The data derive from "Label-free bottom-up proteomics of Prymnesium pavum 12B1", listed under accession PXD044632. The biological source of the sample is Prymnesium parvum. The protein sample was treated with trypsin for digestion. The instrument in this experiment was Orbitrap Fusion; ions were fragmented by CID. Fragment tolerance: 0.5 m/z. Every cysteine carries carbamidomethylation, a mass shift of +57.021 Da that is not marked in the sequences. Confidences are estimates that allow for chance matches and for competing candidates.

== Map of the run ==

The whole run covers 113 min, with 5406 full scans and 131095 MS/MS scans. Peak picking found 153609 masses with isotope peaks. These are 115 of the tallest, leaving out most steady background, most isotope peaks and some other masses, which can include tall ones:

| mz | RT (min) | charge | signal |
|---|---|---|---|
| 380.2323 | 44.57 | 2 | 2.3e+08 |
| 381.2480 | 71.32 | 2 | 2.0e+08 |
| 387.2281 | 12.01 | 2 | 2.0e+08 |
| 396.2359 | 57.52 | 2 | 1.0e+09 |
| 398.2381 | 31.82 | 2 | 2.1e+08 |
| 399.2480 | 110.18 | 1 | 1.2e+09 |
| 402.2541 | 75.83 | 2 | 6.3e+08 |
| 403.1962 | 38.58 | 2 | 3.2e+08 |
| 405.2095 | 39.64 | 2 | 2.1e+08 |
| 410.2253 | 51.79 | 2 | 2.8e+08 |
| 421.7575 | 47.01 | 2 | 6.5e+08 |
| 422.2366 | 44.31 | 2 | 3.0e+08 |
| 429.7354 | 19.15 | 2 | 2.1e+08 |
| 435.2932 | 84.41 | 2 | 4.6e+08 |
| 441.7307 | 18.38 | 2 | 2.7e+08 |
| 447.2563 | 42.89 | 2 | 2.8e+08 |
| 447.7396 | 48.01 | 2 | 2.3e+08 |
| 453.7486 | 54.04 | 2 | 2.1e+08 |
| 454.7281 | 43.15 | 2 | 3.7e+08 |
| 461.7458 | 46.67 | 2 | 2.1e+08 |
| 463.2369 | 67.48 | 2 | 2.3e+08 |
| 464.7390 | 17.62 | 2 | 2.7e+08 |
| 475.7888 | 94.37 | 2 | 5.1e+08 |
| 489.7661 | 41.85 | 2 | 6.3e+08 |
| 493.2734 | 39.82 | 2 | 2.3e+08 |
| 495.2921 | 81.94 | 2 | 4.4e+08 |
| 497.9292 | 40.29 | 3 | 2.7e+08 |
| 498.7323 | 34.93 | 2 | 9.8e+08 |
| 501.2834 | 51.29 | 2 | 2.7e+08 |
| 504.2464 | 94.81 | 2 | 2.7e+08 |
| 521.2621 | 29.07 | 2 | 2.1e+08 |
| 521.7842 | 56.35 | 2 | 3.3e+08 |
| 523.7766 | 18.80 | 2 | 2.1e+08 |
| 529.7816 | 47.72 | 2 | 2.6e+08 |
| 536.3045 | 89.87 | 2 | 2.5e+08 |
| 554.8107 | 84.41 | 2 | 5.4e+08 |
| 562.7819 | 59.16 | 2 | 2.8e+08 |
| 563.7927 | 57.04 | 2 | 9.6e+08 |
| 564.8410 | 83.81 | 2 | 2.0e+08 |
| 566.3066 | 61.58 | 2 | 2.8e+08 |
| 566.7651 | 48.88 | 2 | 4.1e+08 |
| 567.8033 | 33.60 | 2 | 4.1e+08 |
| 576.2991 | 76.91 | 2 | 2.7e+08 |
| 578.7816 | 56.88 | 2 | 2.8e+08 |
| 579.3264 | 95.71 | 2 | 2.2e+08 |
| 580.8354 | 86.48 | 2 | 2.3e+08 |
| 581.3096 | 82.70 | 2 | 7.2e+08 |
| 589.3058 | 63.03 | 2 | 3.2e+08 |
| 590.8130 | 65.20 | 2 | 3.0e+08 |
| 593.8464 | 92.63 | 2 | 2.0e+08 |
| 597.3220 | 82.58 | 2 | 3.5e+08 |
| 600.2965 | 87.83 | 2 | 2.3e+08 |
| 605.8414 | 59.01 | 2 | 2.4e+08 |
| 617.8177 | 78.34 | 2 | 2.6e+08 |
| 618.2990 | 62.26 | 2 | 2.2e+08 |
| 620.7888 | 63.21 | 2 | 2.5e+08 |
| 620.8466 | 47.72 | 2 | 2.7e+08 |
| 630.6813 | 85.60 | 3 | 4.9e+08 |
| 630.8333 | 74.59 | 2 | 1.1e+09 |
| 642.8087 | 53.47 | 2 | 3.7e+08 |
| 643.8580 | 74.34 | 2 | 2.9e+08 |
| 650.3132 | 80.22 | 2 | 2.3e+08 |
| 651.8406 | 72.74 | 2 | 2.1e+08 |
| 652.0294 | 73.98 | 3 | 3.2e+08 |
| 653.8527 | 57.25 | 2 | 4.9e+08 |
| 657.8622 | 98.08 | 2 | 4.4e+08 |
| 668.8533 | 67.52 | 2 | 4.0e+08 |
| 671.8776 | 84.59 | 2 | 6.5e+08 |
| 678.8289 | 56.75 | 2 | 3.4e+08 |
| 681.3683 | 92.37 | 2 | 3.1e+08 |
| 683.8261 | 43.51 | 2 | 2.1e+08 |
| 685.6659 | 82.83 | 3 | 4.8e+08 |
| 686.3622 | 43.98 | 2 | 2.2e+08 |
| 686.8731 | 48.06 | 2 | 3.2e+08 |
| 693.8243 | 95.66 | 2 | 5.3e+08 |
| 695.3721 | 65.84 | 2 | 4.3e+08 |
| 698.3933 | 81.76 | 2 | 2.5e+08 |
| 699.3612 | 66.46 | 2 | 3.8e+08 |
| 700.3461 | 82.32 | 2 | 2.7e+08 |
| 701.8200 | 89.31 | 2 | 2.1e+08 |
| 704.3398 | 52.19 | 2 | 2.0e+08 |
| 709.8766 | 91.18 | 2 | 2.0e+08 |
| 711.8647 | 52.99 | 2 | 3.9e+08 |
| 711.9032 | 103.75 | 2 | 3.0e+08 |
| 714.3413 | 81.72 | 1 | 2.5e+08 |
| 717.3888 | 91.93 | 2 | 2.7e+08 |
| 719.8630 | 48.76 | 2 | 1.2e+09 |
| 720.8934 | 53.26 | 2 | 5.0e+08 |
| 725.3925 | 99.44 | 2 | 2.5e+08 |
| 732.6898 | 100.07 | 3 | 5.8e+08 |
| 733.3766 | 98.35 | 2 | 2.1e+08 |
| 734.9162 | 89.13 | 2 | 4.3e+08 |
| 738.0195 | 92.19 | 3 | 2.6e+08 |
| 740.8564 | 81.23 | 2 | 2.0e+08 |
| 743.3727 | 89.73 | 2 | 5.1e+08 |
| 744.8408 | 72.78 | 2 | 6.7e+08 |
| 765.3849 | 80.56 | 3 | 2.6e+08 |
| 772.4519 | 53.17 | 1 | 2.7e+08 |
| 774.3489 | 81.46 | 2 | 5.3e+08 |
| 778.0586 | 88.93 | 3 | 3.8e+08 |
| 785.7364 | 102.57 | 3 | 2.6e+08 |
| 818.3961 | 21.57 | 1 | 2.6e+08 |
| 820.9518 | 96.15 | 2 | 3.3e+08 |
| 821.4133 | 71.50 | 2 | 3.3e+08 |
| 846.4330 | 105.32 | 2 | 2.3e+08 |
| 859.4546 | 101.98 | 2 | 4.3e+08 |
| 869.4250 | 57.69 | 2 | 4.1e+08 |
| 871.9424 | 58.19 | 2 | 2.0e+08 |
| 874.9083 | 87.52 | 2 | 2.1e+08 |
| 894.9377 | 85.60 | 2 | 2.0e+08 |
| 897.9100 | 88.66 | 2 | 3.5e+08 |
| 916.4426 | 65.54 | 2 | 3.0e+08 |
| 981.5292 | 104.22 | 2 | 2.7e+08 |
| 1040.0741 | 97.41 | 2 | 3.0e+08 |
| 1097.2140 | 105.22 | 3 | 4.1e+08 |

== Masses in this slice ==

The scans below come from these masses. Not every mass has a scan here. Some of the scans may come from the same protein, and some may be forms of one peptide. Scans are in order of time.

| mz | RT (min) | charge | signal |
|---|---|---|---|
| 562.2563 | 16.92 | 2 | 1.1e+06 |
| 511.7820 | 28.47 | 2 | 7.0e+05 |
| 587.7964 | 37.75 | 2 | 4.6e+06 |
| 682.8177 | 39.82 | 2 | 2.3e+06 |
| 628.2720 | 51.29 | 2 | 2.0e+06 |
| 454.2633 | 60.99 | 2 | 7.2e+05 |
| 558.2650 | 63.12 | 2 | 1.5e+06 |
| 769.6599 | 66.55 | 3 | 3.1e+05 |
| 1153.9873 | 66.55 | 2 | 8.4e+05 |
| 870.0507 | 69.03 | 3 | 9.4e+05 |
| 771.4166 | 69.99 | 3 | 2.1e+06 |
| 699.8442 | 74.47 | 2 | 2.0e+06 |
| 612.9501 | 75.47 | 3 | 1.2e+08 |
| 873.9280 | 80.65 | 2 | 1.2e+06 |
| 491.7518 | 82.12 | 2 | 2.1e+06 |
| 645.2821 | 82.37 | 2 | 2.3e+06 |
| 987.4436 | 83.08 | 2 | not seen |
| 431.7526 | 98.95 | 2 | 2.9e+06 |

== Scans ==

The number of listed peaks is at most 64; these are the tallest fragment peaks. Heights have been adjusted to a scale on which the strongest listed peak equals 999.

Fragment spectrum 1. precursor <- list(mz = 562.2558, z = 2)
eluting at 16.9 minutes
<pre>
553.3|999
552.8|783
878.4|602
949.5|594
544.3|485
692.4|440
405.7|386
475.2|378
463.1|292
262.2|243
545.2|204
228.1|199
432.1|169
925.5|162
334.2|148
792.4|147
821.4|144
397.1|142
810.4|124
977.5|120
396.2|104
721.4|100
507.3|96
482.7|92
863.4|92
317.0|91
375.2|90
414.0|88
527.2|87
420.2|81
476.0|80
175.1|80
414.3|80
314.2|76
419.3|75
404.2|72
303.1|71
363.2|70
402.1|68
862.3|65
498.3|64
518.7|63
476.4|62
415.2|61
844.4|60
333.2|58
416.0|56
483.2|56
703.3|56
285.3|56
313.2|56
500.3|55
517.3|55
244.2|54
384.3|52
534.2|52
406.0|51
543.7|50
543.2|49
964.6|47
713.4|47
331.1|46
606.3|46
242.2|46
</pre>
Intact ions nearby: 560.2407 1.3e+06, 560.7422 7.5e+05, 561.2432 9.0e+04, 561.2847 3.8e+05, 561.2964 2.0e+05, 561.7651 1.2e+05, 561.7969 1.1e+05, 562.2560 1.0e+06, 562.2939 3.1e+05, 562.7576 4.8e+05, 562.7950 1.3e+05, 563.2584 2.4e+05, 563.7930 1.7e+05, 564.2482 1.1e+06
Proposed sequence: SSAGEESTLDK
ID confidence: 99%
From: EF-hand domain-containing protein (AB1Y20_016585, A0AB34IBS7)
What each peak is: 175.1 b2, 228.1 b3-H2O, 244.2 y2-H2O, 262.2 y2, 285.3 b4-H2O, 303.1 b4, 375.2 y3, 404.2 a5, 414.3 b5-H2O, 432.1 b5, 475.2 y9 2+, 543.2 b6-H2O, 553.3 p-H2O 2+, 692.4 y6, 721.4 a8, 821.4 y7, 844.4 b9-H2O, 862.3 b9, 878.4 y8, 949.5 y9, 977.5 b10

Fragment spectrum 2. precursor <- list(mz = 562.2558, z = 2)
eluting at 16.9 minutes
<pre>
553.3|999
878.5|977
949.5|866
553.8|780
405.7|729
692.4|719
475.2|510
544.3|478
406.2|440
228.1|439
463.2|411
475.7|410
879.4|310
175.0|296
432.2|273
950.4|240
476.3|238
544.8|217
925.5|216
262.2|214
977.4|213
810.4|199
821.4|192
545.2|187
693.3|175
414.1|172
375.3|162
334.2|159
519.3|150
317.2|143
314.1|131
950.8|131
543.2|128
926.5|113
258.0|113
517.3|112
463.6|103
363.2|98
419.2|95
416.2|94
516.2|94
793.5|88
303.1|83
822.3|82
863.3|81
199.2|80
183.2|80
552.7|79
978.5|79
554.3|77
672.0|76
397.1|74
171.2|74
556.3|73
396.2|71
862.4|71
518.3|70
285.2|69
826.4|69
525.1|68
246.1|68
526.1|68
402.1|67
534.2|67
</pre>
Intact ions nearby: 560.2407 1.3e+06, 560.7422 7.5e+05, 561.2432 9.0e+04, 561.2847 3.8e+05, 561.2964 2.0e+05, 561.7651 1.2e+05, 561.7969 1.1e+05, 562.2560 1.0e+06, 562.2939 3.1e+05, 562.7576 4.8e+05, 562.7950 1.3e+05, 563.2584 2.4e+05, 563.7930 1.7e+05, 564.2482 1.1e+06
The same precursor as scan 1 and at about the same time. The peaks in common include that scan's b10, y2, y3, y6, y7, y8, y9 and y9 2+.
Proposed sequence: SSAGEESTLDK
ID confidence: 99%
From: EF-hand domain-containing protein (AB1Y20_016585, A0AB34IBS7)
What each peak is: 175.0 b2, 228.1 b3-H2O, 246.1 b3, 262.2 y2, 285.2 b4-H2O, 303.1 b4, 375.3 y3, 414.1 b5-H2O, 432.2 b5, 475.2 y9 2+, 476.3 y4, 543.2 b6-H2O, 553.3 p-H2O 2+, 692.4 y6, 693.3 y6 iso1, 821.4 y7, 822.3 y7 iso1, 862.4 b9, 878.5 y8, 879.4 y8 iso1, 949.5 y9, 950.4 y9 iso1, 977.4 b10, 978.5 b10 iso1

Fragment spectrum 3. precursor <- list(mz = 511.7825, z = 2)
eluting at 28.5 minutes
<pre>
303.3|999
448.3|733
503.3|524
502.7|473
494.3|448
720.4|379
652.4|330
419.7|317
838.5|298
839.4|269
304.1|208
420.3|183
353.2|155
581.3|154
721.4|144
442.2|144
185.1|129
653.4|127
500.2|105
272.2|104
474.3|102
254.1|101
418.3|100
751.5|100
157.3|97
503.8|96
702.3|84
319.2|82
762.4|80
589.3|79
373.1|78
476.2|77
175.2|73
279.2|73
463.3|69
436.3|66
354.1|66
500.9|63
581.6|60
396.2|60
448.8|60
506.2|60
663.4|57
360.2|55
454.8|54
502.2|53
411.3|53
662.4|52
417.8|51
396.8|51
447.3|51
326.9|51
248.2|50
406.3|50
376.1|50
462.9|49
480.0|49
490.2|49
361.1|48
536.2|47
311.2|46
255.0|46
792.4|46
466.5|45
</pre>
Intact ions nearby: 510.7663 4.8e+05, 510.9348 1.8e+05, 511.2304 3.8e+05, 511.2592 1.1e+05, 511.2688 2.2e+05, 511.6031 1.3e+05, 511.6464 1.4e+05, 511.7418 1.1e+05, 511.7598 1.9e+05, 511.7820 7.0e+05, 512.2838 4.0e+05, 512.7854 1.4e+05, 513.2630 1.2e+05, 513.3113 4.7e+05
Proposed sequence: ALSVAYDKR
ID confidence: 99%
From: EF-hand domain-containing protein (AB1Y20_016585, A0AB34IBS7)
What each peak is: 157.3 a2 or y1-H2O, 175.2 y1, 185.1 b2, 254.1 b3-H2O, 272.2 b3, 303.3 y2, 353.2 b4-H2O, 418.3 y3, 419.7 y7 2+, 442.2 b5, 502.7 p-H2O 2+, 581.3 y4, 652.4 y5, 653.4 y5 iso1, 702.3 b7-H2O, 720.4 b7, 721.4 b7 iso1, 751.5 y6, 838.5 y7

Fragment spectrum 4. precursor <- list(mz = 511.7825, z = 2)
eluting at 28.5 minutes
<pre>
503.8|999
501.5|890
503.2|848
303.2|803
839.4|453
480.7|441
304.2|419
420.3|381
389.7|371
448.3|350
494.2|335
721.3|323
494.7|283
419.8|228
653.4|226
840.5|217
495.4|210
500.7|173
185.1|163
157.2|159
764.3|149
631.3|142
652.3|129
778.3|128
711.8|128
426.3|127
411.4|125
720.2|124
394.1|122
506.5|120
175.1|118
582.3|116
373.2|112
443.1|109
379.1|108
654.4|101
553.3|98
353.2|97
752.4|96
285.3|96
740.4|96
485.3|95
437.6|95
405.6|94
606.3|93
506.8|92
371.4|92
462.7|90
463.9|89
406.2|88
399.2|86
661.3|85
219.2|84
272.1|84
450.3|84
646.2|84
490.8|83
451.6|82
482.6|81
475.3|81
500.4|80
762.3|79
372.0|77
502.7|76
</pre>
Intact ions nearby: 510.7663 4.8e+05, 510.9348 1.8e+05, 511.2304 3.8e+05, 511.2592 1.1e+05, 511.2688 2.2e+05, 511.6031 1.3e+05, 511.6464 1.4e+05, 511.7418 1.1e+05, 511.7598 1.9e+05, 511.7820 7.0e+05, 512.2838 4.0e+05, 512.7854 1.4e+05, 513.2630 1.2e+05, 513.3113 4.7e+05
The same precursor as scan 3 and at about the same time. Shared peaks include that scan's b2, b3, b7, y1, y2, y5 and y7 2+.
Proposed sequence: ALSVAYDKR
ID confidence: 95%
From: EF-hand domain-containing protein (AB1Y20_016585, A0AB34IBS7)
What each peak is: 157.2 a2 or y1-H2O, 175.1 y1, 185.1 b2, 272.1 b3, 285.3 y2-H2O, 303.2 y2, 353.2 b4-H2O, 419.8 y7 2+, 503.2 p-H2O 2+, 652.3 y5, 720.2 b7

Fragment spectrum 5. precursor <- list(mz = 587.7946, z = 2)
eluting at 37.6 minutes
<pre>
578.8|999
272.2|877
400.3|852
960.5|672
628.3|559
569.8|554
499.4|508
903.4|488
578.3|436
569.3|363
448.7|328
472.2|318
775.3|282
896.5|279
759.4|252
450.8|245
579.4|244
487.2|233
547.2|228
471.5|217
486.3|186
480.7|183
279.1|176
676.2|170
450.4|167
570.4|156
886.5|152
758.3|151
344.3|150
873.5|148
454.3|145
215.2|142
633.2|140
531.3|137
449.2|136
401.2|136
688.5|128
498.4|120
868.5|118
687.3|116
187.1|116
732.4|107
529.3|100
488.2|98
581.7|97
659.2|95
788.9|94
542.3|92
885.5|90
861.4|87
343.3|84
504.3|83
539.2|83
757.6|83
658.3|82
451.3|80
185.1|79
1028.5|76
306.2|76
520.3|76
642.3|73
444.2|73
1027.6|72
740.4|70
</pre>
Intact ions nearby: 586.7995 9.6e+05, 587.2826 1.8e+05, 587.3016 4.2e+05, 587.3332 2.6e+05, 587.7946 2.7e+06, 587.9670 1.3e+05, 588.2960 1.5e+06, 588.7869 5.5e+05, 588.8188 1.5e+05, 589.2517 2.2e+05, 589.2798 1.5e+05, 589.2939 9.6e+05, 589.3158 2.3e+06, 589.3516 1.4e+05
Proposed sequence: LTSNMEVQPR
ID confidence: 99%
From: EF-hand domain-containing protein (AB1Y20_016585, A0AB34IBS7)
What each peak is: 187.1 a2, 215.2 b2, 272.2 y2, 400.3 y3, 401.2 y3 iso1, 499.4 y4, 529.3 b5-H2O, 531.3 y9 2+, 547.2 b5, 578.8 p-H2O 2+, 628.3 y5, 658.3 b6-H2O, 659.2 b6-NH3, 676.2 b6, 758.3 b7-NH3, 759.4 y6, 775.3 b7, 873.5 y7, 885.5 b8-H2O, 886.5 b8-NH3, 903.4 b8, 960.5 y8

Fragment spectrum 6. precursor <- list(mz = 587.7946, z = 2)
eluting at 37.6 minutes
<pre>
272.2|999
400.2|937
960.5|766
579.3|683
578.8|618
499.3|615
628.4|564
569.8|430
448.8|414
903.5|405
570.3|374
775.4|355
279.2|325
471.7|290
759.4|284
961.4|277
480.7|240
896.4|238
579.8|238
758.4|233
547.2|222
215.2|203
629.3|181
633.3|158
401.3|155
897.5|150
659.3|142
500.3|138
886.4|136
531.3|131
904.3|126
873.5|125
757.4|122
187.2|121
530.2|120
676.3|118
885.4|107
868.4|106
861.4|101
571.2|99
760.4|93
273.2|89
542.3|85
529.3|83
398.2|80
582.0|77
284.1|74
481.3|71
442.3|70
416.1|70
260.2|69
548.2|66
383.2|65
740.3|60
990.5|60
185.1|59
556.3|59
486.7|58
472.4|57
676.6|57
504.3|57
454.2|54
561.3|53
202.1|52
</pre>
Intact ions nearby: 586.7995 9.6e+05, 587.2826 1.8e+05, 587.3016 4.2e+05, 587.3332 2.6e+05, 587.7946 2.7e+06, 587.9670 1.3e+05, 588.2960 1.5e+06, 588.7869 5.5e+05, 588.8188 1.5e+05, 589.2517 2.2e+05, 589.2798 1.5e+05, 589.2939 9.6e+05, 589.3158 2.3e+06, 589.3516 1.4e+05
The same precursor as scan 5 and at about the same time. Shared peaks include scan 5's y2, y3, y4, y5, y6, y7, y8 and y9 2+.
Proposed sequence: LTSNMEVQPR
ID confidence: 99%
From: EF-hand domain-containing protein (AB1Y20_016585, A0AB34IBS7)
What each peak is: 187.2 a2, 215.2 b2, 272.2 y2, 284.1 b3-H2O, 383.2 y3-NH3, 398.2 b4-H2O, 400.2 y3, 401.3 y3 iso1, 416.1 b4, 480.7 y8 2+, 481.3 y4-H2O, 499.3 y4, 500.3 y4 iso1, 529.3 b5-H2O, 530.2 b5-NH3, 531.3 y9 2+, 547.2 b5, 548.2 b5 iso1, 579.3 p-H2O 2+, 628.4 y5, 629.3 y5 iso1, 659.3 b6-NH3, 676.3 b6, 757.4 b7-H2O, 758.4 b7-NH3, 759.4 y6, 760.4 y6 iso1, 775.4 b7, 873.5 y7, 885.4 b8-H2O, 886.4 b8-NH3, 903.5 b8, 904.3 b8 iso1, 960.5 y8, 961.4 y8 iso1

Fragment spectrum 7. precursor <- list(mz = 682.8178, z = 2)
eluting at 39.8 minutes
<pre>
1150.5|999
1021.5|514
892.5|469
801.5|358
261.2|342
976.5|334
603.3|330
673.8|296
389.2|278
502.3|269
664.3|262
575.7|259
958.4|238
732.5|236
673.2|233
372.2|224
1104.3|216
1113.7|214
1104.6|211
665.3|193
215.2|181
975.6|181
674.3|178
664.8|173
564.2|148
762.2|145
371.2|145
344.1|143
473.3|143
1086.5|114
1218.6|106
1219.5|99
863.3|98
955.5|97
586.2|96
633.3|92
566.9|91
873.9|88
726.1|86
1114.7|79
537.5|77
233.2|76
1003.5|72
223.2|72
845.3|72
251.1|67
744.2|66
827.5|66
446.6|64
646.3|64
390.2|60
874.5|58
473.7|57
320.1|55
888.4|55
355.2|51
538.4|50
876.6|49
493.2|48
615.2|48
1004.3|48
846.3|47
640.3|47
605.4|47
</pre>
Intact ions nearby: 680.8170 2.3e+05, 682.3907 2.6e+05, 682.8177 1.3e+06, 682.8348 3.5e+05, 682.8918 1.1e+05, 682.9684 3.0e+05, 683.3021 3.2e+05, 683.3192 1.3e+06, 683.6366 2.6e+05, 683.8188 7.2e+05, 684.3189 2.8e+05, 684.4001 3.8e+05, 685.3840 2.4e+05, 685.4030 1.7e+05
Proposed sequence: TLEECETLQNK
ID confidence: 99%
From: Iron-sulfur cluster assembly protein (AB1Y20_004087, A0AB34J8W4)
What each peak is: 215.2 b2, 261.2 y2, 344.1 b3, 371.2 y3-H2O, 372.2 y3-NH3, 389.2 y3, 390.2 y3 iso1, 473.3 b4, 502.3 y4, 566.9 y9-H2O 2+, 575.7 y9 2+, 603.3 y5, 605.4 a5, 615.2 b5-H2O, 633.3 b5, 673.8 p-H2O 2+, 732.5 y6, 744.2 b6-H2O, 762.2 b6, 845.3 b7-H2O, 846.3 b7-H2O iso1, 863.3 b7, 874.5 y7-H2O, 892.5 y7, 958.4 b8-H2O, 976.5 b8, 1003.5 y8-H2O, 1021.5 y8, 1086.5 b9-H2O, 1104.6 b9, 1150.5 y9, 1218.6 b10, 1219.5 b10 iso1

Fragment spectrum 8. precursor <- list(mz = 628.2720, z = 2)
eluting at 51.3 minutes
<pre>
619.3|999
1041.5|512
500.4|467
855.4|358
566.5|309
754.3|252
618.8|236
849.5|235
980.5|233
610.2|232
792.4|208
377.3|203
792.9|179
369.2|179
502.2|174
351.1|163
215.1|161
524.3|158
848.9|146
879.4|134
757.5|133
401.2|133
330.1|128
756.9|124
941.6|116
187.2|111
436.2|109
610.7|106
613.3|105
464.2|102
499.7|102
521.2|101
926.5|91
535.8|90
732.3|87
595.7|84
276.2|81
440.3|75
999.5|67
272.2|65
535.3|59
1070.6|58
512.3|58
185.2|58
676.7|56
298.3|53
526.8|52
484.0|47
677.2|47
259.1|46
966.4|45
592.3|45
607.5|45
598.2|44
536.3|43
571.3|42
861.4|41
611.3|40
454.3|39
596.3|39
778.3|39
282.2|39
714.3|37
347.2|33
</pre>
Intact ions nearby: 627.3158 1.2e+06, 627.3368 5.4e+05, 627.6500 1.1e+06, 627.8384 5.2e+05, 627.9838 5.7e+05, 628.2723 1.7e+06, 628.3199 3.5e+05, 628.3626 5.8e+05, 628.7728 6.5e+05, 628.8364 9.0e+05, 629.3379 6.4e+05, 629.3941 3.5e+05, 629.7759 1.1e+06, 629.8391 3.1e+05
Proposed sequence: DVDATETFSDR
ID confidence: 99%
From: EF-hand domain-containing protein (AB1Y20_016585, A0AB34IBS7)
What each peak is: 187.2 a2, 215.1 b2, 272.2 y2-H2O, 330.1 b3, 377.3 y3, 401.2 b4, 502.2 b5, 512.3 y9-H2O 2+, 521.2 y9 2+, 524.3 y4, 613.3 b6-H2O, 619.3 p-H2O 2+, 714.3 b7-H2O, 732.3 b7, 754.3 y6, 855.4 y7, 861.4 b8-H2O, 879.4 b8, 926.5 y8, 966.4 b9, 1041.5 y9

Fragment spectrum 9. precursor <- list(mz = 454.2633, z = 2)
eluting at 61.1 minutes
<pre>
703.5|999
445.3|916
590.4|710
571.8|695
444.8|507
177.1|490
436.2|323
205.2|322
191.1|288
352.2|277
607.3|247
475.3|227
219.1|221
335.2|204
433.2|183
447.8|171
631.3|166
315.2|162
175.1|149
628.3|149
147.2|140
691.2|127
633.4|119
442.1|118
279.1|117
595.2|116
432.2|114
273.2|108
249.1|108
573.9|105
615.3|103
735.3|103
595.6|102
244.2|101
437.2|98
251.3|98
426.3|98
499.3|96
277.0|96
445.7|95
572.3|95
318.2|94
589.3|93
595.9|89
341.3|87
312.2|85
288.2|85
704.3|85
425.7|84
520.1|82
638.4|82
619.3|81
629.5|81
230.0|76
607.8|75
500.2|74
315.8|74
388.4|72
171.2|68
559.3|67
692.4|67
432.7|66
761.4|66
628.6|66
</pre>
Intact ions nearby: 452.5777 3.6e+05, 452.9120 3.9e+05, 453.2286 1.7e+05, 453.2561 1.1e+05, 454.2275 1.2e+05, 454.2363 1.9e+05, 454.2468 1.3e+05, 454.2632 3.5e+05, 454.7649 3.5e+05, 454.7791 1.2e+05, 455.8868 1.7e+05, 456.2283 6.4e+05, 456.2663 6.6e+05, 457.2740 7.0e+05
Proposed sequence: GFLDSLKK
ID confidence: 99%
From: Peptidyl-prolyl cis-trans isomerase (AB1Y20_006598, A0AB34J126)
What each peak is: 147.2 y1, 177.1 a2, 205.2 b2, 318.2 b3, 352.2 y6 2+, 388.4 y3, 433.2 b4, 445.3 p-H2O 2+, 475.3 y4, 572.3 y5-H2O, 590.4 y5, 615.3 b6-H2O, 633.4 b6, 703.5 y6, 704.3 y6 iso1, 761.4 b7

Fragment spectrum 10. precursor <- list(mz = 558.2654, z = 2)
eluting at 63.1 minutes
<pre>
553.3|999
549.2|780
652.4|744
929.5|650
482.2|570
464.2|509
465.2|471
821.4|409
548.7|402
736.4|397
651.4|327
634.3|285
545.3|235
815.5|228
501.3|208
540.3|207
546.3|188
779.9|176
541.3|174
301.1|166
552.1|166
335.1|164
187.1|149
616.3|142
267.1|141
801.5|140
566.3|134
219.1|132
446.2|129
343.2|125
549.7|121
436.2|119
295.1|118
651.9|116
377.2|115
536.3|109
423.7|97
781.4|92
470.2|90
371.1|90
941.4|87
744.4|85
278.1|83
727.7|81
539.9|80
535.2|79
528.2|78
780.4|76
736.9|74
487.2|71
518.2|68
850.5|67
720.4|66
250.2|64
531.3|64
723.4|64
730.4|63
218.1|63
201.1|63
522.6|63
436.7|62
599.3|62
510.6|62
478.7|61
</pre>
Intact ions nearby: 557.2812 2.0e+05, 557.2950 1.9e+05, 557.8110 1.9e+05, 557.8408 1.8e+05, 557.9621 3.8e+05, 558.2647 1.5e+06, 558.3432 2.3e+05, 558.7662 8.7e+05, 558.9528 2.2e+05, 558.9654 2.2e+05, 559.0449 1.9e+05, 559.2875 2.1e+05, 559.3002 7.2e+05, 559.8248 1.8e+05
Proposed sequence: SVNYVAFCR
ID confidence: 99%
From: EF-hand domain-containing protein (AB1Y20_016585, A0AB34IBS7)
What each peak is: 187.1 b2, 301.1 b3, 335.1 y2, 436.2 a4, 446.2 b4-H2O, 464.2 b4 or y3-H2O, 482.2 y3, 545.3 b5-H2O, 549.2 p-H2O 2+, 553.3 y4, 616.3 b6-H2O, 634.3 b6, 652.4 y5, 781.4 b7, 815.5 y6, 929.5 y7, 941.4 b8

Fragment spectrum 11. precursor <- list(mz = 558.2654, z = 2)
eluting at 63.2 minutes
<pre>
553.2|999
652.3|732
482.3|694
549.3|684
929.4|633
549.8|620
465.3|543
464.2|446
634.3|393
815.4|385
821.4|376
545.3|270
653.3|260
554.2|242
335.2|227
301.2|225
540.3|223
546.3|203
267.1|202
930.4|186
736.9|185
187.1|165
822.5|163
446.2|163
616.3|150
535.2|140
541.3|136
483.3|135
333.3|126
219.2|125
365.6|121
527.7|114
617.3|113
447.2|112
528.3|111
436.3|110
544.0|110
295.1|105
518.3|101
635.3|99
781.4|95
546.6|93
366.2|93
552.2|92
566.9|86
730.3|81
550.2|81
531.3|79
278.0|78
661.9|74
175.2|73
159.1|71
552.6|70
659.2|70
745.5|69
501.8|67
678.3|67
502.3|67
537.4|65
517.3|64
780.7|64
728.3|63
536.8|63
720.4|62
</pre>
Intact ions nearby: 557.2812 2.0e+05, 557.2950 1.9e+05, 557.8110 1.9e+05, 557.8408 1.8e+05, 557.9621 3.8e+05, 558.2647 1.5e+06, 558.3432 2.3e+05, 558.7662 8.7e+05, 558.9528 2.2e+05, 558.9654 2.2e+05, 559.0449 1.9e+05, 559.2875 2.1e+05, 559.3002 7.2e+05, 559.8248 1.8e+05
Same precursor as scan 10 and at about the same time. The peaks in common include scan 10's b6, b7, y2, y3, y4, y5, y6 and y7.
Proposed sequence: SVNYVAFCR
ID confidence: 99%
From: EF-hand domain-containing protein (AB1Y20_016585, A0AB34IBS7)
What each peak is: 159.1 a2, 175.2 y1, 187.1 b2, 301.2 b3, 335.2 y2, 436.3 a4, 446.2 b4-H2O, 464.2 b4 or y3-H2O, 465.3 y7 2+, 482.3 y3, 483.3 y3 iso1, 545.3 b5-H2O, 549.3 p-H2O 2+, 553.2 y4, 554.2 y4 iso1, 616.3 b6-H2O, 634.3 b6, 635.3 b6 iso1, 652.3 y5, 653.3 y5 iso1, 781.4 b7, 815.4 y6, 929.4 y7, 930.4 y7 iso1

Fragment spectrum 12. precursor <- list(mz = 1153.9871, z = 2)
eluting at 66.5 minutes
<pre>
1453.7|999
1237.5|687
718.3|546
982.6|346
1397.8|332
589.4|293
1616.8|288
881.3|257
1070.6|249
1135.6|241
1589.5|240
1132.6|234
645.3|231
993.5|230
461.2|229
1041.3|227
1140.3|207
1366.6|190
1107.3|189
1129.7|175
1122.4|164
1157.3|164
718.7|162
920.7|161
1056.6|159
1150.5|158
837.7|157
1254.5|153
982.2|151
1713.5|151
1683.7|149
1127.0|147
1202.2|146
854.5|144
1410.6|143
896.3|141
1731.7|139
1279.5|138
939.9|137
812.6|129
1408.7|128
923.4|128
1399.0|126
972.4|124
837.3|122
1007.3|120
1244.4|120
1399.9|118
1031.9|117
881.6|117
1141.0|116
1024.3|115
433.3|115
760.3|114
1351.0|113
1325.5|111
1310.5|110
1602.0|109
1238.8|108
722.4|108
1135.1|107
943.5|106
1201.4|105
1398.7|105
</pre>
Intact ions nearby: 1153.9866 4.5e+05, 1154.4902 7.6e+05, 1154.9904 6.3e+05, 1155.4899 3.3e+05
Proposed sequence: AFDNQDYSESPATYEQTNAR
ID confidence: 99%
From: Peptidyl-prolyl cis-trans isomerase (AB1Y20_006598, A0AB34J126)
What each peak is: 461.2 y4, 589.4 y5, 718.3 y6, 837.3 b7-NH3, 854.5 b7, 881.3 y7, 923.4 b8-H2O, 982.6 y8, 1070.6 b9, 1132.6 y10-H2O, 1140.3 b10-NH3, 1150.5 y10, 1157.3 b10, 1237.5 y11, 1254.5 b11, 1325.5 b12, 1366.6 y12, 1408.7 b13-H2O, 1453.7 y13, 1589.5 b14, 1616.8 y14, 1731.7 y15

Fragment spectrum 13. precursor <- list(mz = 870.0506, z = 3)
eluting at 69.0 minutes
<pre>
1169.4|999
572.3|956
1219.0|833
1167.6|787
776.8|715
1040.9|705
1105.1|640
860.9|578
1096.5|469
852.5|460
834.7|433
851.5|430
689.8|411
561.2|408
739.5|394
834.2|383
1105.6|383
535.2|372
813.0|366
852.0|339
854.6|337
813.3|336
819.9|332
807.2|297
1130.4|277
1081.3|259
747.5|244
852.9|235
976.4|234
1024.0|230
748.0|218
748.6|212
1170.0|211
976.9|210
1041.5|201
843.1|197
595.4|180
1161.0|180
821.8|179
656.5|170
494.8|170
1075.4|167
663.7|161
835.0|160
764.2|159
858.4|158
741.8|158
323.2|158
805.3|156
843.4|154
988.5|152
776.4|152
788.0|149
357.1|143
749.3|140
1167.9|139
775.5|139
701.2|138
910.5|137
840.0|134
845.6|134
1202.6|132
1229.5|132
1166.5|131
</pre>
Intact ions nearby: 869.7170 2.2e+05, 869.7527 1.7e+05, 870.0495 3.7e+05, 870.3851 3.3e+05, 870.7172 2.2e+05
Proposed sequence: not identified

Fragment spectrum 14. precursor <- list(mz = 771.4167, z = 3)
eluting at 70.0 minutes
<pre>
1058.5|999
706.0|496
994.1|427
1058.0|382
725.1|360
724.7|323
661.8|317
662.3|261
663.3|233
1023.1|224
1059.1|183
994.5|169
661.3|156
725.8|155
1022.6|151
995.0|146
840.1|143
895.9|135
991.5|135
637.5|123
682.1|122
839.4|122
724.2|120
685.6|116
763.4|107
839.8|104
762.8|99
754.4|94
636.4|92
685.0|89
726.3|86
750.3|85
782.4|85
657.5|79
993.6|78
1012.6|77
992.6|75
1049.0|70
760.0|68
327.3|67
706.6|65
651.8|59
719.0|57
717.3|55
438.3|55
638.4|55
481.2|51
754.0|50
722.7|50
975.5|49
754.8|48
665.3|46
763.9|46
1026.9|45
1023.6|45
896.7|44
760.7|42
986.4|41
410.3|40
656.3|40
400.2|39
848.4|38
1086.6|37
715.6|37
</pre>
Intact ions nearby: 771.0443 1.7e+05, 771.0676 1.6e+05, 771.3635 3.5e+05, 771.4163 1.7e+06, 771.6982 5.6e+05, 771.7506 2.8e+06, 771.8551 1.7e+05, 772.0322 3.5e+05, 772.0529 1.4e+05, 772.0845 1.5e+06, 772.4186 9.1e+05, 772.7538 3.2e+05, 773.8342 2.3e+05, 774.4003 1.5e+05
Proposed sequence: VVAGPVLNLQPGRPPTSNDQPR
ID confidence: 90%
From: EF-hand domain-containing protein (AB1Y20_016585, A0AB34IBS7)
What each peak is: 327.3 b4, 400.2 y3, 636.4 b7, 661.8 y12 2+, 725.1 y13 2+, 750.3 b8, 782.4 y14 2+, 839.4 y15 2+, 895.9 y16 2+, 991.5 b10, 992.6 b10 iso1, 994.5 y9-NH3, 1058.0 y20 2+

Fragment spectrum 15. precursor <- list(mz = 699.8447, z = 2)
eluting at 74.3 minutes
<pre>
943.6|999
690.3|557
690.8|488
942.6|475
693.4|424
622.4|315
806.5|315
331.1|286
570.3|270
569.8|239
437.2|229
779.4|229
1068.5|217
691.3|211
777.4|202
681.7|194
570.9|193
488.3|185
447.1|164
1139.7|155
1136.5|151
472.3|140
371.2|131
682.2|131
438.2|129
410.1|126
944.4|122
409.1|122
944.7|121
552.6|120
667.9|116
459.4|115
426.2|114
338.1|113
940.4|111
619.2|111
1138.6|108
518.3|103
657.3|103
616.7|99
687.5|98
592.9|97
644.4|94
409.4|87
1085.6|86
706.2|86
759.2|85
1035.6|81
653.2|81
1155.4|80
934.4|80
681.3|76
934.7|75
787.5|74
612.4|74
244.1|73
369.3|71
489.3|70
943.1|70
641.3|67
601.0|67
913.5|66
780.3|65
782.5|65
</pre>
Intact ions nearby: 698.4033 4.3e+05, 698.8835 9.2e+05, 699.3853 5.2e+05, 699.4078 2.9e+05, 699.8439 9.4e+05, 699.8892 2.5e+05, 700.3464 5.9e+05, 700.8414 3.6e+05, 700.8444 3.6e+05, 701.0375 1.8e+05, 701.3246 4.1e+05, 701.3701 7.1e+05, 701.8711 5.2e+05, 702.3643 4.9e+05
Proposed sequence: DFTTQLAYQSPK
ID confidence: 99%
From: EF-hand domain-containing protein (AB1Y20_016585, A0AB34IBS7)
What each peak is: 244.1 y2, 331.1 y3, 437.2 a4, 447.1 b4-H2O, 459.4 y4, 518.3 y9 2+, 622.4 y5, 690.8 p-H2O 2+, 693.4 y6, 777.4 b7, 806.5 y7, 934.4 y8, 940.4 b8, 1035.6 y9, 1068.5 b9, 1136.5 y10, 1138.6 b10-NH3, 1155.4 b10

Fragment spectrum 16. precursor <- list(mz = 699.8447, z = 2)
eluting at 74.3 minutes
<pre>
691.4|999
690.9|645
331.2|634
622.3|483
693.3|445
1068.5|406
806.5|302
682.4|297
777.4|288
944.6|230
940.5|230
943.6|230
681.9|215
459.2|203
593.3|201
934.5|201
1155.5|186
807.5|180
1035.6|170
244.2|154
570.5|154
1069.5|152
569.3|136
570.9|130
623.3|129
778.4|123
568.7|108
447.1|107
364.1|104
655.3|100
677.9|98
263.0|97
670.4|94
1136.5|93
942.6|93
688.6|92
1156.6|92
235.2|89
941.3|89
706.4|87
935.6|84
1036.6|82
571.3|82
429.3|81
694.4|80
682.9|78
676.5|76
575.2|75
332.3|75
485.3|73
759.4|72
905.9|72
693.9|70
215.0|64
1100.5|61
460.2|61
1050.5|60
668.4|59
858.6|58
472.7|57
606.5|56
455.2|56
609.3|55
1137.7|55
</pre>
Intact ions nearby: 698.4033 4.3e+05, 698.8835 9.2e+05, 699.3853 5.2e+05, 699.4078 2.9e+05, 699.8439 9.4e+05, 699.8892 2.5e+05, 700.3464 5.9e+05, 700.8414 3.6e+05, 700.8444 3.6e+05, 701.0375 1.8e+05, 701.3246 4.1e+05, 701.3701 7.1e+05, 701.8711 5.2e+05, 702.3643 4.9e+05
The same precursor as scan 15 and at about the same time. Recurring here: scan 15's y3, y4, y5, y6, y7, y8, y9 and y10.
Proposed sequence: DFTTQLAYQSPK
ID confidence: 99%
From: EF-hand domain-containing protein (AB1Y20_016585, A0AB34IBS7)
What each peak is: 235.2 a2, 244.2 y2, 263.0 b2, 331.2 y3, 364.1 b3, 447.1 b4-H2O, 459.2 y4, 460.2 y4 iso1, 575.2 b5-H2O, 593.3 b5, 622.3 y5, 623.3 y5 iso1, 676.5 y6-NH3, 690.9 p-H2O 2+, 693.3 y6, 706.4 b6, 759.4 b7-H2O, 777.4 b7, 778.4 b7 iso1, 806.5 y7, 807.5 y7 iso1, 934.5 y8, 935.6 y8 iso1, 940.5 b8, 941.3 b8 iso1, 1035.6 y9, 1036.6 y9 iso1, 1050.5 b9-H2O, 1068.5 b9, 1069.5 b9 iso1, 1136.5 y10, 1155.5 b10, 1156.6 b10 iso1

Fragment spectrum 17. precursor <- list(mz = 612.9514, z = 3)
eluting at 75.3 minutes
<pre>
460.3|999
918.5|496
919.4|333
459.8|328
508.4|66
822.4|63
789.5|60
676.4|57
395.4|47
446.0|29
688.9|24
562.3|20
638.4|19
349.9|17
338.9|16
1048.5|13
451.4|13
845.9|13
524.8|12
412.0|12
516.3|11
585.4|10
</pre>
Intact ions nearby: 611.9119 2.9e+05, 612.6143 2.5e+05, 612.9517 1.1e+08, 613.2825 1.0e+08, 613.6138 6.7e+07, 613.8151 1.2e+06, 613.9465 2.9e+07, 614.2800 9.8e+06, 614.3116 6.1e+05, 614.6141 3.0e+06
Proposed sequence: LEAVFDDEDASELLDR
ID confidence: 40%
From: JmjC domain-containing protein (AB1Y20_013112, A0AB34IKM2), if the peptide is right
What each peak is: 459.8 y8 2+, 918.5 y8

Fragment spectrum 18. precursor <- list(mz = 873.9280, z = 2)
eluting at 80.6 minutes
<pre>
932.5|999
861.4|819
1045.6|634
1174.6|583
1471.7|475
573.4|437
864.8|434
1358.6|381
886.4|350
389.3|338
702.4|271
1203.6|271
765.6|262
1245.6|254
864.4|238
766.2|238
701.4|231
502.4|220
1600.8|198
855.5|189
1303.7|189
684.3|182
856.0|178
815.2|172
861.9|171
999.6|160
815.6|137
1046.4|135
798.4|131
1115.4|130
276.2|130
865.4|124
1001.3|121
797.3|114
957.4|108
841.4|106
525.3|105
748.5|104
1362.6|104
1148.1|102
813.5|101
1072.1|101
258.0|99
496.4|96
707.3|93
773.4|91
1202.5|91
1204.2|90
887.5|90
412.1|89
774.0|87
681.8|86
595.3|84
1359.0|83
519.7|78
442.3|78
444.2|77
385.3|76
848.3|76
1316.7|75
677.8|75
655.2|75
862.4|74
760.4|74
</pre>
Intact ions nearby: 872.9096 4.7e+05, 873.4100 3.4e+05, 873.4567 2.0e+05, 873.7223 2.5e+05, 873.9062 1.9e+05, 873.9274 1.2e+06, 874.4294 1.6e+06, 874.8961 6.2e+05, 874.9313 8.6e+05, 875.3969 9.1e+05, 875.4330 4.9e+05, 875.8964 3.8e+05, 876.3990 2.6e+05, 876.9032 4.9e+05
Proposed sequence: LSDQEELACQALIEK
ID confidence: 99%
From: EF-hand domain-containing protein (AB1Y20_016585, A0AB34IBS7)
What each peak is: 276.2 y2, 389.3 y3, 444.2 b4, 502.4 y4, 573.4 y5, 684.3 b6-H2O, 701.4 y6, 702.4 b6, 774.0 y13 2+, 797.3 b7-H2O, 798.4 b7-NH3, 861.4 y7, 864.8 p-H2O 2+, 886.4 b8, 887.5 b8 iso1, 932.5 y8, 1045.6 y9, 1174.6 y10, 1245.6 b11, 1303.7 y11, 1358.6 b12, 1471.7 b13, 1600.8 b14

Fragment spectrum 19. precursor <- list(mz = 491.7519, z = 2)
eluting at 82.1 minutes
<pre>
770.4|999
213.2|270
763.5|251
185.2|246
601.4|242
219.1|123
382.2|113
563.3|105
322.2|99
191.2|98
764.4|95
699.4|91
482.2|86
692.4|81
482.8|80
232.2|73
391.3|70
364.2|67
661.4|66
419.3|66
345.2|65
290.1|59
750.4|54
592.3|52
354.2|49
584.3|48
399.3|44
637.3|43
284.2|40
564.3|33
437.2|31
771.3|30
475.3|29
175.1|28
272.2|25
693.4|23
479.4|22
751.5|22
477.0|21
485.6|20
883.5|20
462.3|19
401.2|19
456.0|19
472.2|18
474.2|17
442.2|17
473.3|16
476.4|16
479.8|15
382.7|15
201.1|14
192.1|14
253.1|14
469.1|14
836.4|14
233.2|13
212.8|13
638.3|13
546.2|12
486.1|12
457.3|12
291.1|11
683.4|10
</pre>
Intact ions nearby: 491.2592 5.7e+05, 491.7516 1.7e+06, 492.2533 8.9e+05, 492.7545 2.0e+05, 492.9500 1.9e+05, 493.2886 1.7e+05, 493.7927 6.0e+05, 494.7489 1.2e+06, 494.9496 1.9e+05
Proposed sequence: VIADFDFR
ID confidence: 99%
From: Peptidyl-prolyl cis-trans isomerase (AB1Y20_006598, A0AB34J126)
What each peak is: 175.1 y1, 185.2 a2, 213.2 b2, 284.2 b3, 322.2 y2, 399.3 b4, 419.3 y3-H2O, 437.2 y3, 482.8 p-H2O 2+, 584.3 y4, 661.4 b6, 699.4 y5, 770.4 y6, 771.3 y6 iso1

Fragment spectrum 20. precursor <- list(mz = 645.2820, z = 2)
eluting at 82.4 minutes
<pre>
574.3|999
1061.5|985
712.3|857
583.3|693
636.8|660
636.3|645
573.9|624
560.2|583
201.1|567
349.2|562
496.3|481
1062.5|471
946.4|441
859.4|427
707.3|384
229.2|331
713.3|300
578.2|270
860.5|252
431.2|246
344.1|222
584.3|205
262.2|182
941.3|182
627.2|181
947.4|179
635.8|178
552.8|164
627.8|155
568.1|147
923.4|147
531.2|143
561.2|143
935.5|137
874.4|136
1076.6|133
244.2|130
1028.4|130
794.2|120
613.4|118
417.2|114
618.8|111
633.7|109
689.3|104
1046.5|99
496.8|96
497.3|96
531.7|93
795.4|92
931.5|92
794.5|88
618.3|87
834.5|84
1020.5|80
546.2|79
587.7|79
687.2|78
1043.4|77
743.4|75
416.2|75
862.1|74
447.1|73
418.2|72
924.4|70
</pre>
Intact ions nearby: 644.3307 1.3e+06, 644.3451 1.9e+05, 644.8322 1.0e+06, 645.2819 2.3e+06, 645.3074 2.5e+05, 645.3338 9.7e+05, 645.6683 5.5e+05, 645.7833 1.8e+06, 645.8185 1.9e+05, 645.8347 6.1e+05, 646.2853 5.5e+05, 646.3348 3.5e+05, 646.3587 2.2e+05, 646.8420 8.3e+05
Proposed sequence: DIDSFESFSSR
ID confidence: 99%
From: EF-hand domain-containing protein (AB1Y20_016585, A0AB34IBS7)
What each peak is: 201.1 a2, 229.2 b2, 244.2 y2-H2O, 262.2 y2, 344.1 b3, 349.2 y3, 431.2 b4, 496.3 y4, 531.2 y9 2+, 578.2 b5, 583.3 y5, 584.3 y5 iso1, 587.7 y10 2+, 636.3 p-H2O 2+, 689.3 b6-H2O, 707.3 b6, 712.3 y6, 713.3 y6 iso1, 859.4 y7, 860.5 y7 iso1, 923.4 b8-H2O, 941.3 b8, 946.4 y8, 947.4 y8 iso1, 1028.4 b9, 1043.4 y9-H2O, 1061.5 y9, 1062.5 y9 iso1

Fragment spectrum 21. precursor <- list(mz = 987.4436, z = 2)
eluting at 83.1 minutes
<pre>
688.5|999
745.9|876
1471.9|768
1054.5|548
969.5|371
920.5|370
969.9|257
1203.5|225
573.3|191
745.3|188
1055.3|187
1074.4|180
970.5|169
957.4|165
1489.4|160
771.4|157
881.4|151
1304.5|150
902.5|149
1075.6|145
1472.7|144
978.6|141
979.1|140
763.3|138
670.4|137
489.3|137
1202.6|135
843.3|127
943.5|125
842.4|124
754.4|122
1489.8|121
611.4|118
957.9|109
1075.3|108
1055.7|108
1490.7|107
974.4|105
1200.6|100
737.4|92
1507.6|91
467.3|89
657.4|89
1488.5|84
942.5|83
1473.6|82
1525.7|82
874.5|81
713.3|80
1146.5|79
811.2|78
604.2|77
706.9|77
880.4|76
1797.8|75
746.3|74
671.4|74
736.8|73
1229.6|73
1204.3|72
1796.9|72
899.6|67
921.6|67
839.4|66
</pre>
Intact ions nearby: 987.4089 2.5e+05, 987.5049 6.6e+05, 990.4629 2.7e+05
Proposed sequence: VFSDPSSSLPDACTTSFR
ID confidence: 90%
From: Uncharacterized protein (AB1Y20_000753, A0AB34K671)
What each peak is: 611.4 y5, 754.4 y6-NH3 or y14-H2O 2+, 763.3 y14 2+, 771.4 y6, 842.4 y7, 902.5 b9-H2O, 920.5 b9, 921.6 b9 iso1, 957.4 y8, 978.6 p-H2O 2+, 1054.5 y9, 1055.3 y9 iso1, 1203.5 b12, 1204.3 b12 iso1, 1507.6 y14-H2O, 1525.7 y14

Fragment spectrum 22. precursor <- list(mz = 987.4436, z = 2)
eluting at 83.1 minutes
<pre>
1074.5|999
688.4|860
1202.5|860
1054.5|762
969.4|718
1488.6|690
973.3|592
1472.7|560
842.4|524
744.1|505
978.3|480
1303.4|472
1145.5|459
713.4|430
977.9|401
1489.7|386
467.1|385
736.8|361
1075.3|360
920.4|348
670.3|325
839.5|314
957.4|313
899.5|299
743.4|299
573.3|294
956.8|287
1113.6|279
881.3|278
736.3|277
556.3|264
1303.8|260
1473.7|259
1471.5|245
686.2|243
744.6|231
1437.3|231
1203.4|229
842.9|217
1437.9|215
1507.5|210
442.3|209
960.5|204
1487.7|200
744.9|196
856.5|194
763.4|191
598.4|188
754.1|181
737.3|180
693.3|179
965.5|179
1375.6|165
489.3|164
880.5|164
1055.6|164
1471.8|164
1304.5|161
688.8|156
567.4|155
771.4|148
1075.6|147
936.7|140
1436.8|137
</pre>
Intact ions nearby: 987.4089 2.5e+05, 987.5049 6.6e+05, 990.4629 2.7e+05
The same precursor as scan 21 and at about the same time. The peaks in common include that scan's b9, y6, y7, y8, y9 and y14 2+.
Proposed sequence: VFSDPSSSLPDACTTSFR
ID confidence: 90%
From: Uncharacterized protein (AB1Y20_000753, A0AB34K671)
What each peak is: 763.4 y14 2+, 771.4 y6, 842.4 y7, 920.4 b9, 957.4 y8, 978.3 p-H2O 2+, 1054.5 y9, 1055.6 y9 iso1

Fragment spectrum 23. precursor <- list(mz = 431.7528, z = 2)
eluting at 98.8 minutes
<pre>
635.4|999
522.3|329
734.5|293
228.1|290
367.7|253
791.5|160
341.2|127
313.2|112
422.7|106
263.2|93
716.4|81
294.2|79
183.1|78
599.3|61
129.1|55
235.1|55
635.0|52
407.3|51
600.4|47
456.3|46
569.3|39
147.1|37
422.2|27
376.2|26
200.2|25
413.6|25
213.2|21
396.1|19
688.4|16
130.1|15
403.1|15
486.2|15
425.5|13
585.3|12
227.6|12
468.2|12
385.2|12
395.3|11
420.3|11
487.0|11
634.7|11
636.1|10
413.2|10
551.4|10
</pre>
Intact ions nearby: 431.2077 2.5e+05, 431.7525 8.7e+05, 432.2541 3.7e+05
Proposed sequence: AGVLDLFK
ID confidence: 99%
From: EF-hand domain-containing protein (AB1Y20_016585, A0AB34IBS7)
What each peak is: 129.1 b2, 147.1 y1, 200.2 a3, 228.1 b3, 294.2 y2, 313.2 a4, 341.2 b4, 367.7 y6 2+, 407.3 y3, 422.7 p-H2O 2+, 456.3 b5, 522.3 y4, 569.3 b6, 635.4 y5, 716.4 b7, 734.5 y6, 791.5 y7

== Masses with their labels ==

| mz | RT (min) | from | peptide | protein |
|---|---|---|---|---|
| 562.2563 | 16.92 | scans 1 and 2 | SSAGEESTLDK | EF-hand domain-containing protein (A0AB34IBS7) |
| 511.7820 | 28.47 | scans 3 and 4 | ALSVAYDKR | EF-hand domain-containing protein (A0AB34IBS7) |
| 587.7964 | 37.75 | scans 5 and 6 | LTSNMEVQPR | EF-hand domain-containing protein (A0AB34IBS7) |
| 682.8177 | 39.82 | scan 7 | TLEECETLQNK | Iron-sulfur cluster assembly protein (A0AB34J8W4) |
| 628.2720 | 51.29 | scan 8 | DVDATETFSDR | EF-hand domain-containing protein (A0AB34IBS7) |
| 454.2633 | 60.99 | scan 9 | GFLDSLKK | Peptidyl-prolyl cis-trans isomerase (A0AB34J126) |
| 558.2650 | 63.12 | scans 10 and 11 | SVNYVAFCR | EF-hand domain-containing protein (A0AB34IBS7) |
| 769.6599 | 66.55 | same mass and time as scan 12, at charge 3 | AFDNQDYSESPATYEQTNAR | Peptidyl-prolyl cis-trans isomerase (A0AB34J126) |
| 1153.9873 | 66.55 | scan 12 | AFDNQDYSESPATYEQTNAR | Peptidyl-prolyl cis-trans isomerase (A0AB34J126) |
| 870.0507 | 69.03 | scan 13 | unknown | - |
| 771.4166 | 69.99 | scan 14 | VVAGPVLNLQPGRPPTSNDQPR | EF-hand domain-containing protein (A0AB34IBS7) |
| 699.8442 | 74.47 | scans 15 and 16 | DFTTQLAYQSPK | EF-hand domain-containing protein (A0AB34IBS7) |
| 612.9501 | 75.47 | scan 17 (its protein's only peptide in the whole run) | LEAVFDDEDASELLDR (only a guess) | JmjC domain-containing protein (A0AB34IKM2), if the peptide is right (rests on one peptide) |
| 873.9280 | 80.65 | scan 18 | LSDQEELACQALIEK | EF-hand domain-containing protein (A0AB34IBS7) |
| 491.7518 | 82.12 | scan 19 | VIADFDFR | Peptidyl-prolyl cis-trans isomerase (A0AB34J126) |
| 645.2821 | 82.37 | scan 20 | DIDSFESFSSR | EF-hand domain-containing protein (A0AB34IBS7) |
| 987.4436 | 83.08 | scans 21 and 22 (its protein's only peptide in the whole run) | VFSDPSSSLPDACTTSFR | Uncharacterized protein (A0AB34K671) (rests on one peptide) |
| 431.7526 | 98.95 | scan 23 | AGVLDLFK | EF-hand domain-containing protein (A0AB34IBS7) |

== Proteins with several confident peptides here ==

- Scans 1, 2, 3, 4, 5, 6, 8, 10, 11, 14, 15, 16, 18, 20 and 23: 10 peptides of EF-hand domain-containing protein (AB1Y20_016585, A0AB34IBS7). These scans cover residues 121-147, 279-289, 328-336, 491-501, 529-550, 779-786, 914-923 and 1019-1038 of its 1065 residues.
- Scans 9, 12 and 19: 3 peptides of Peptidyl-prolyl cis-trans isomerase (AB1Y20_006598, A0AB34J126). These scans cover residues 37-64 and 171-178 of its 231 residues.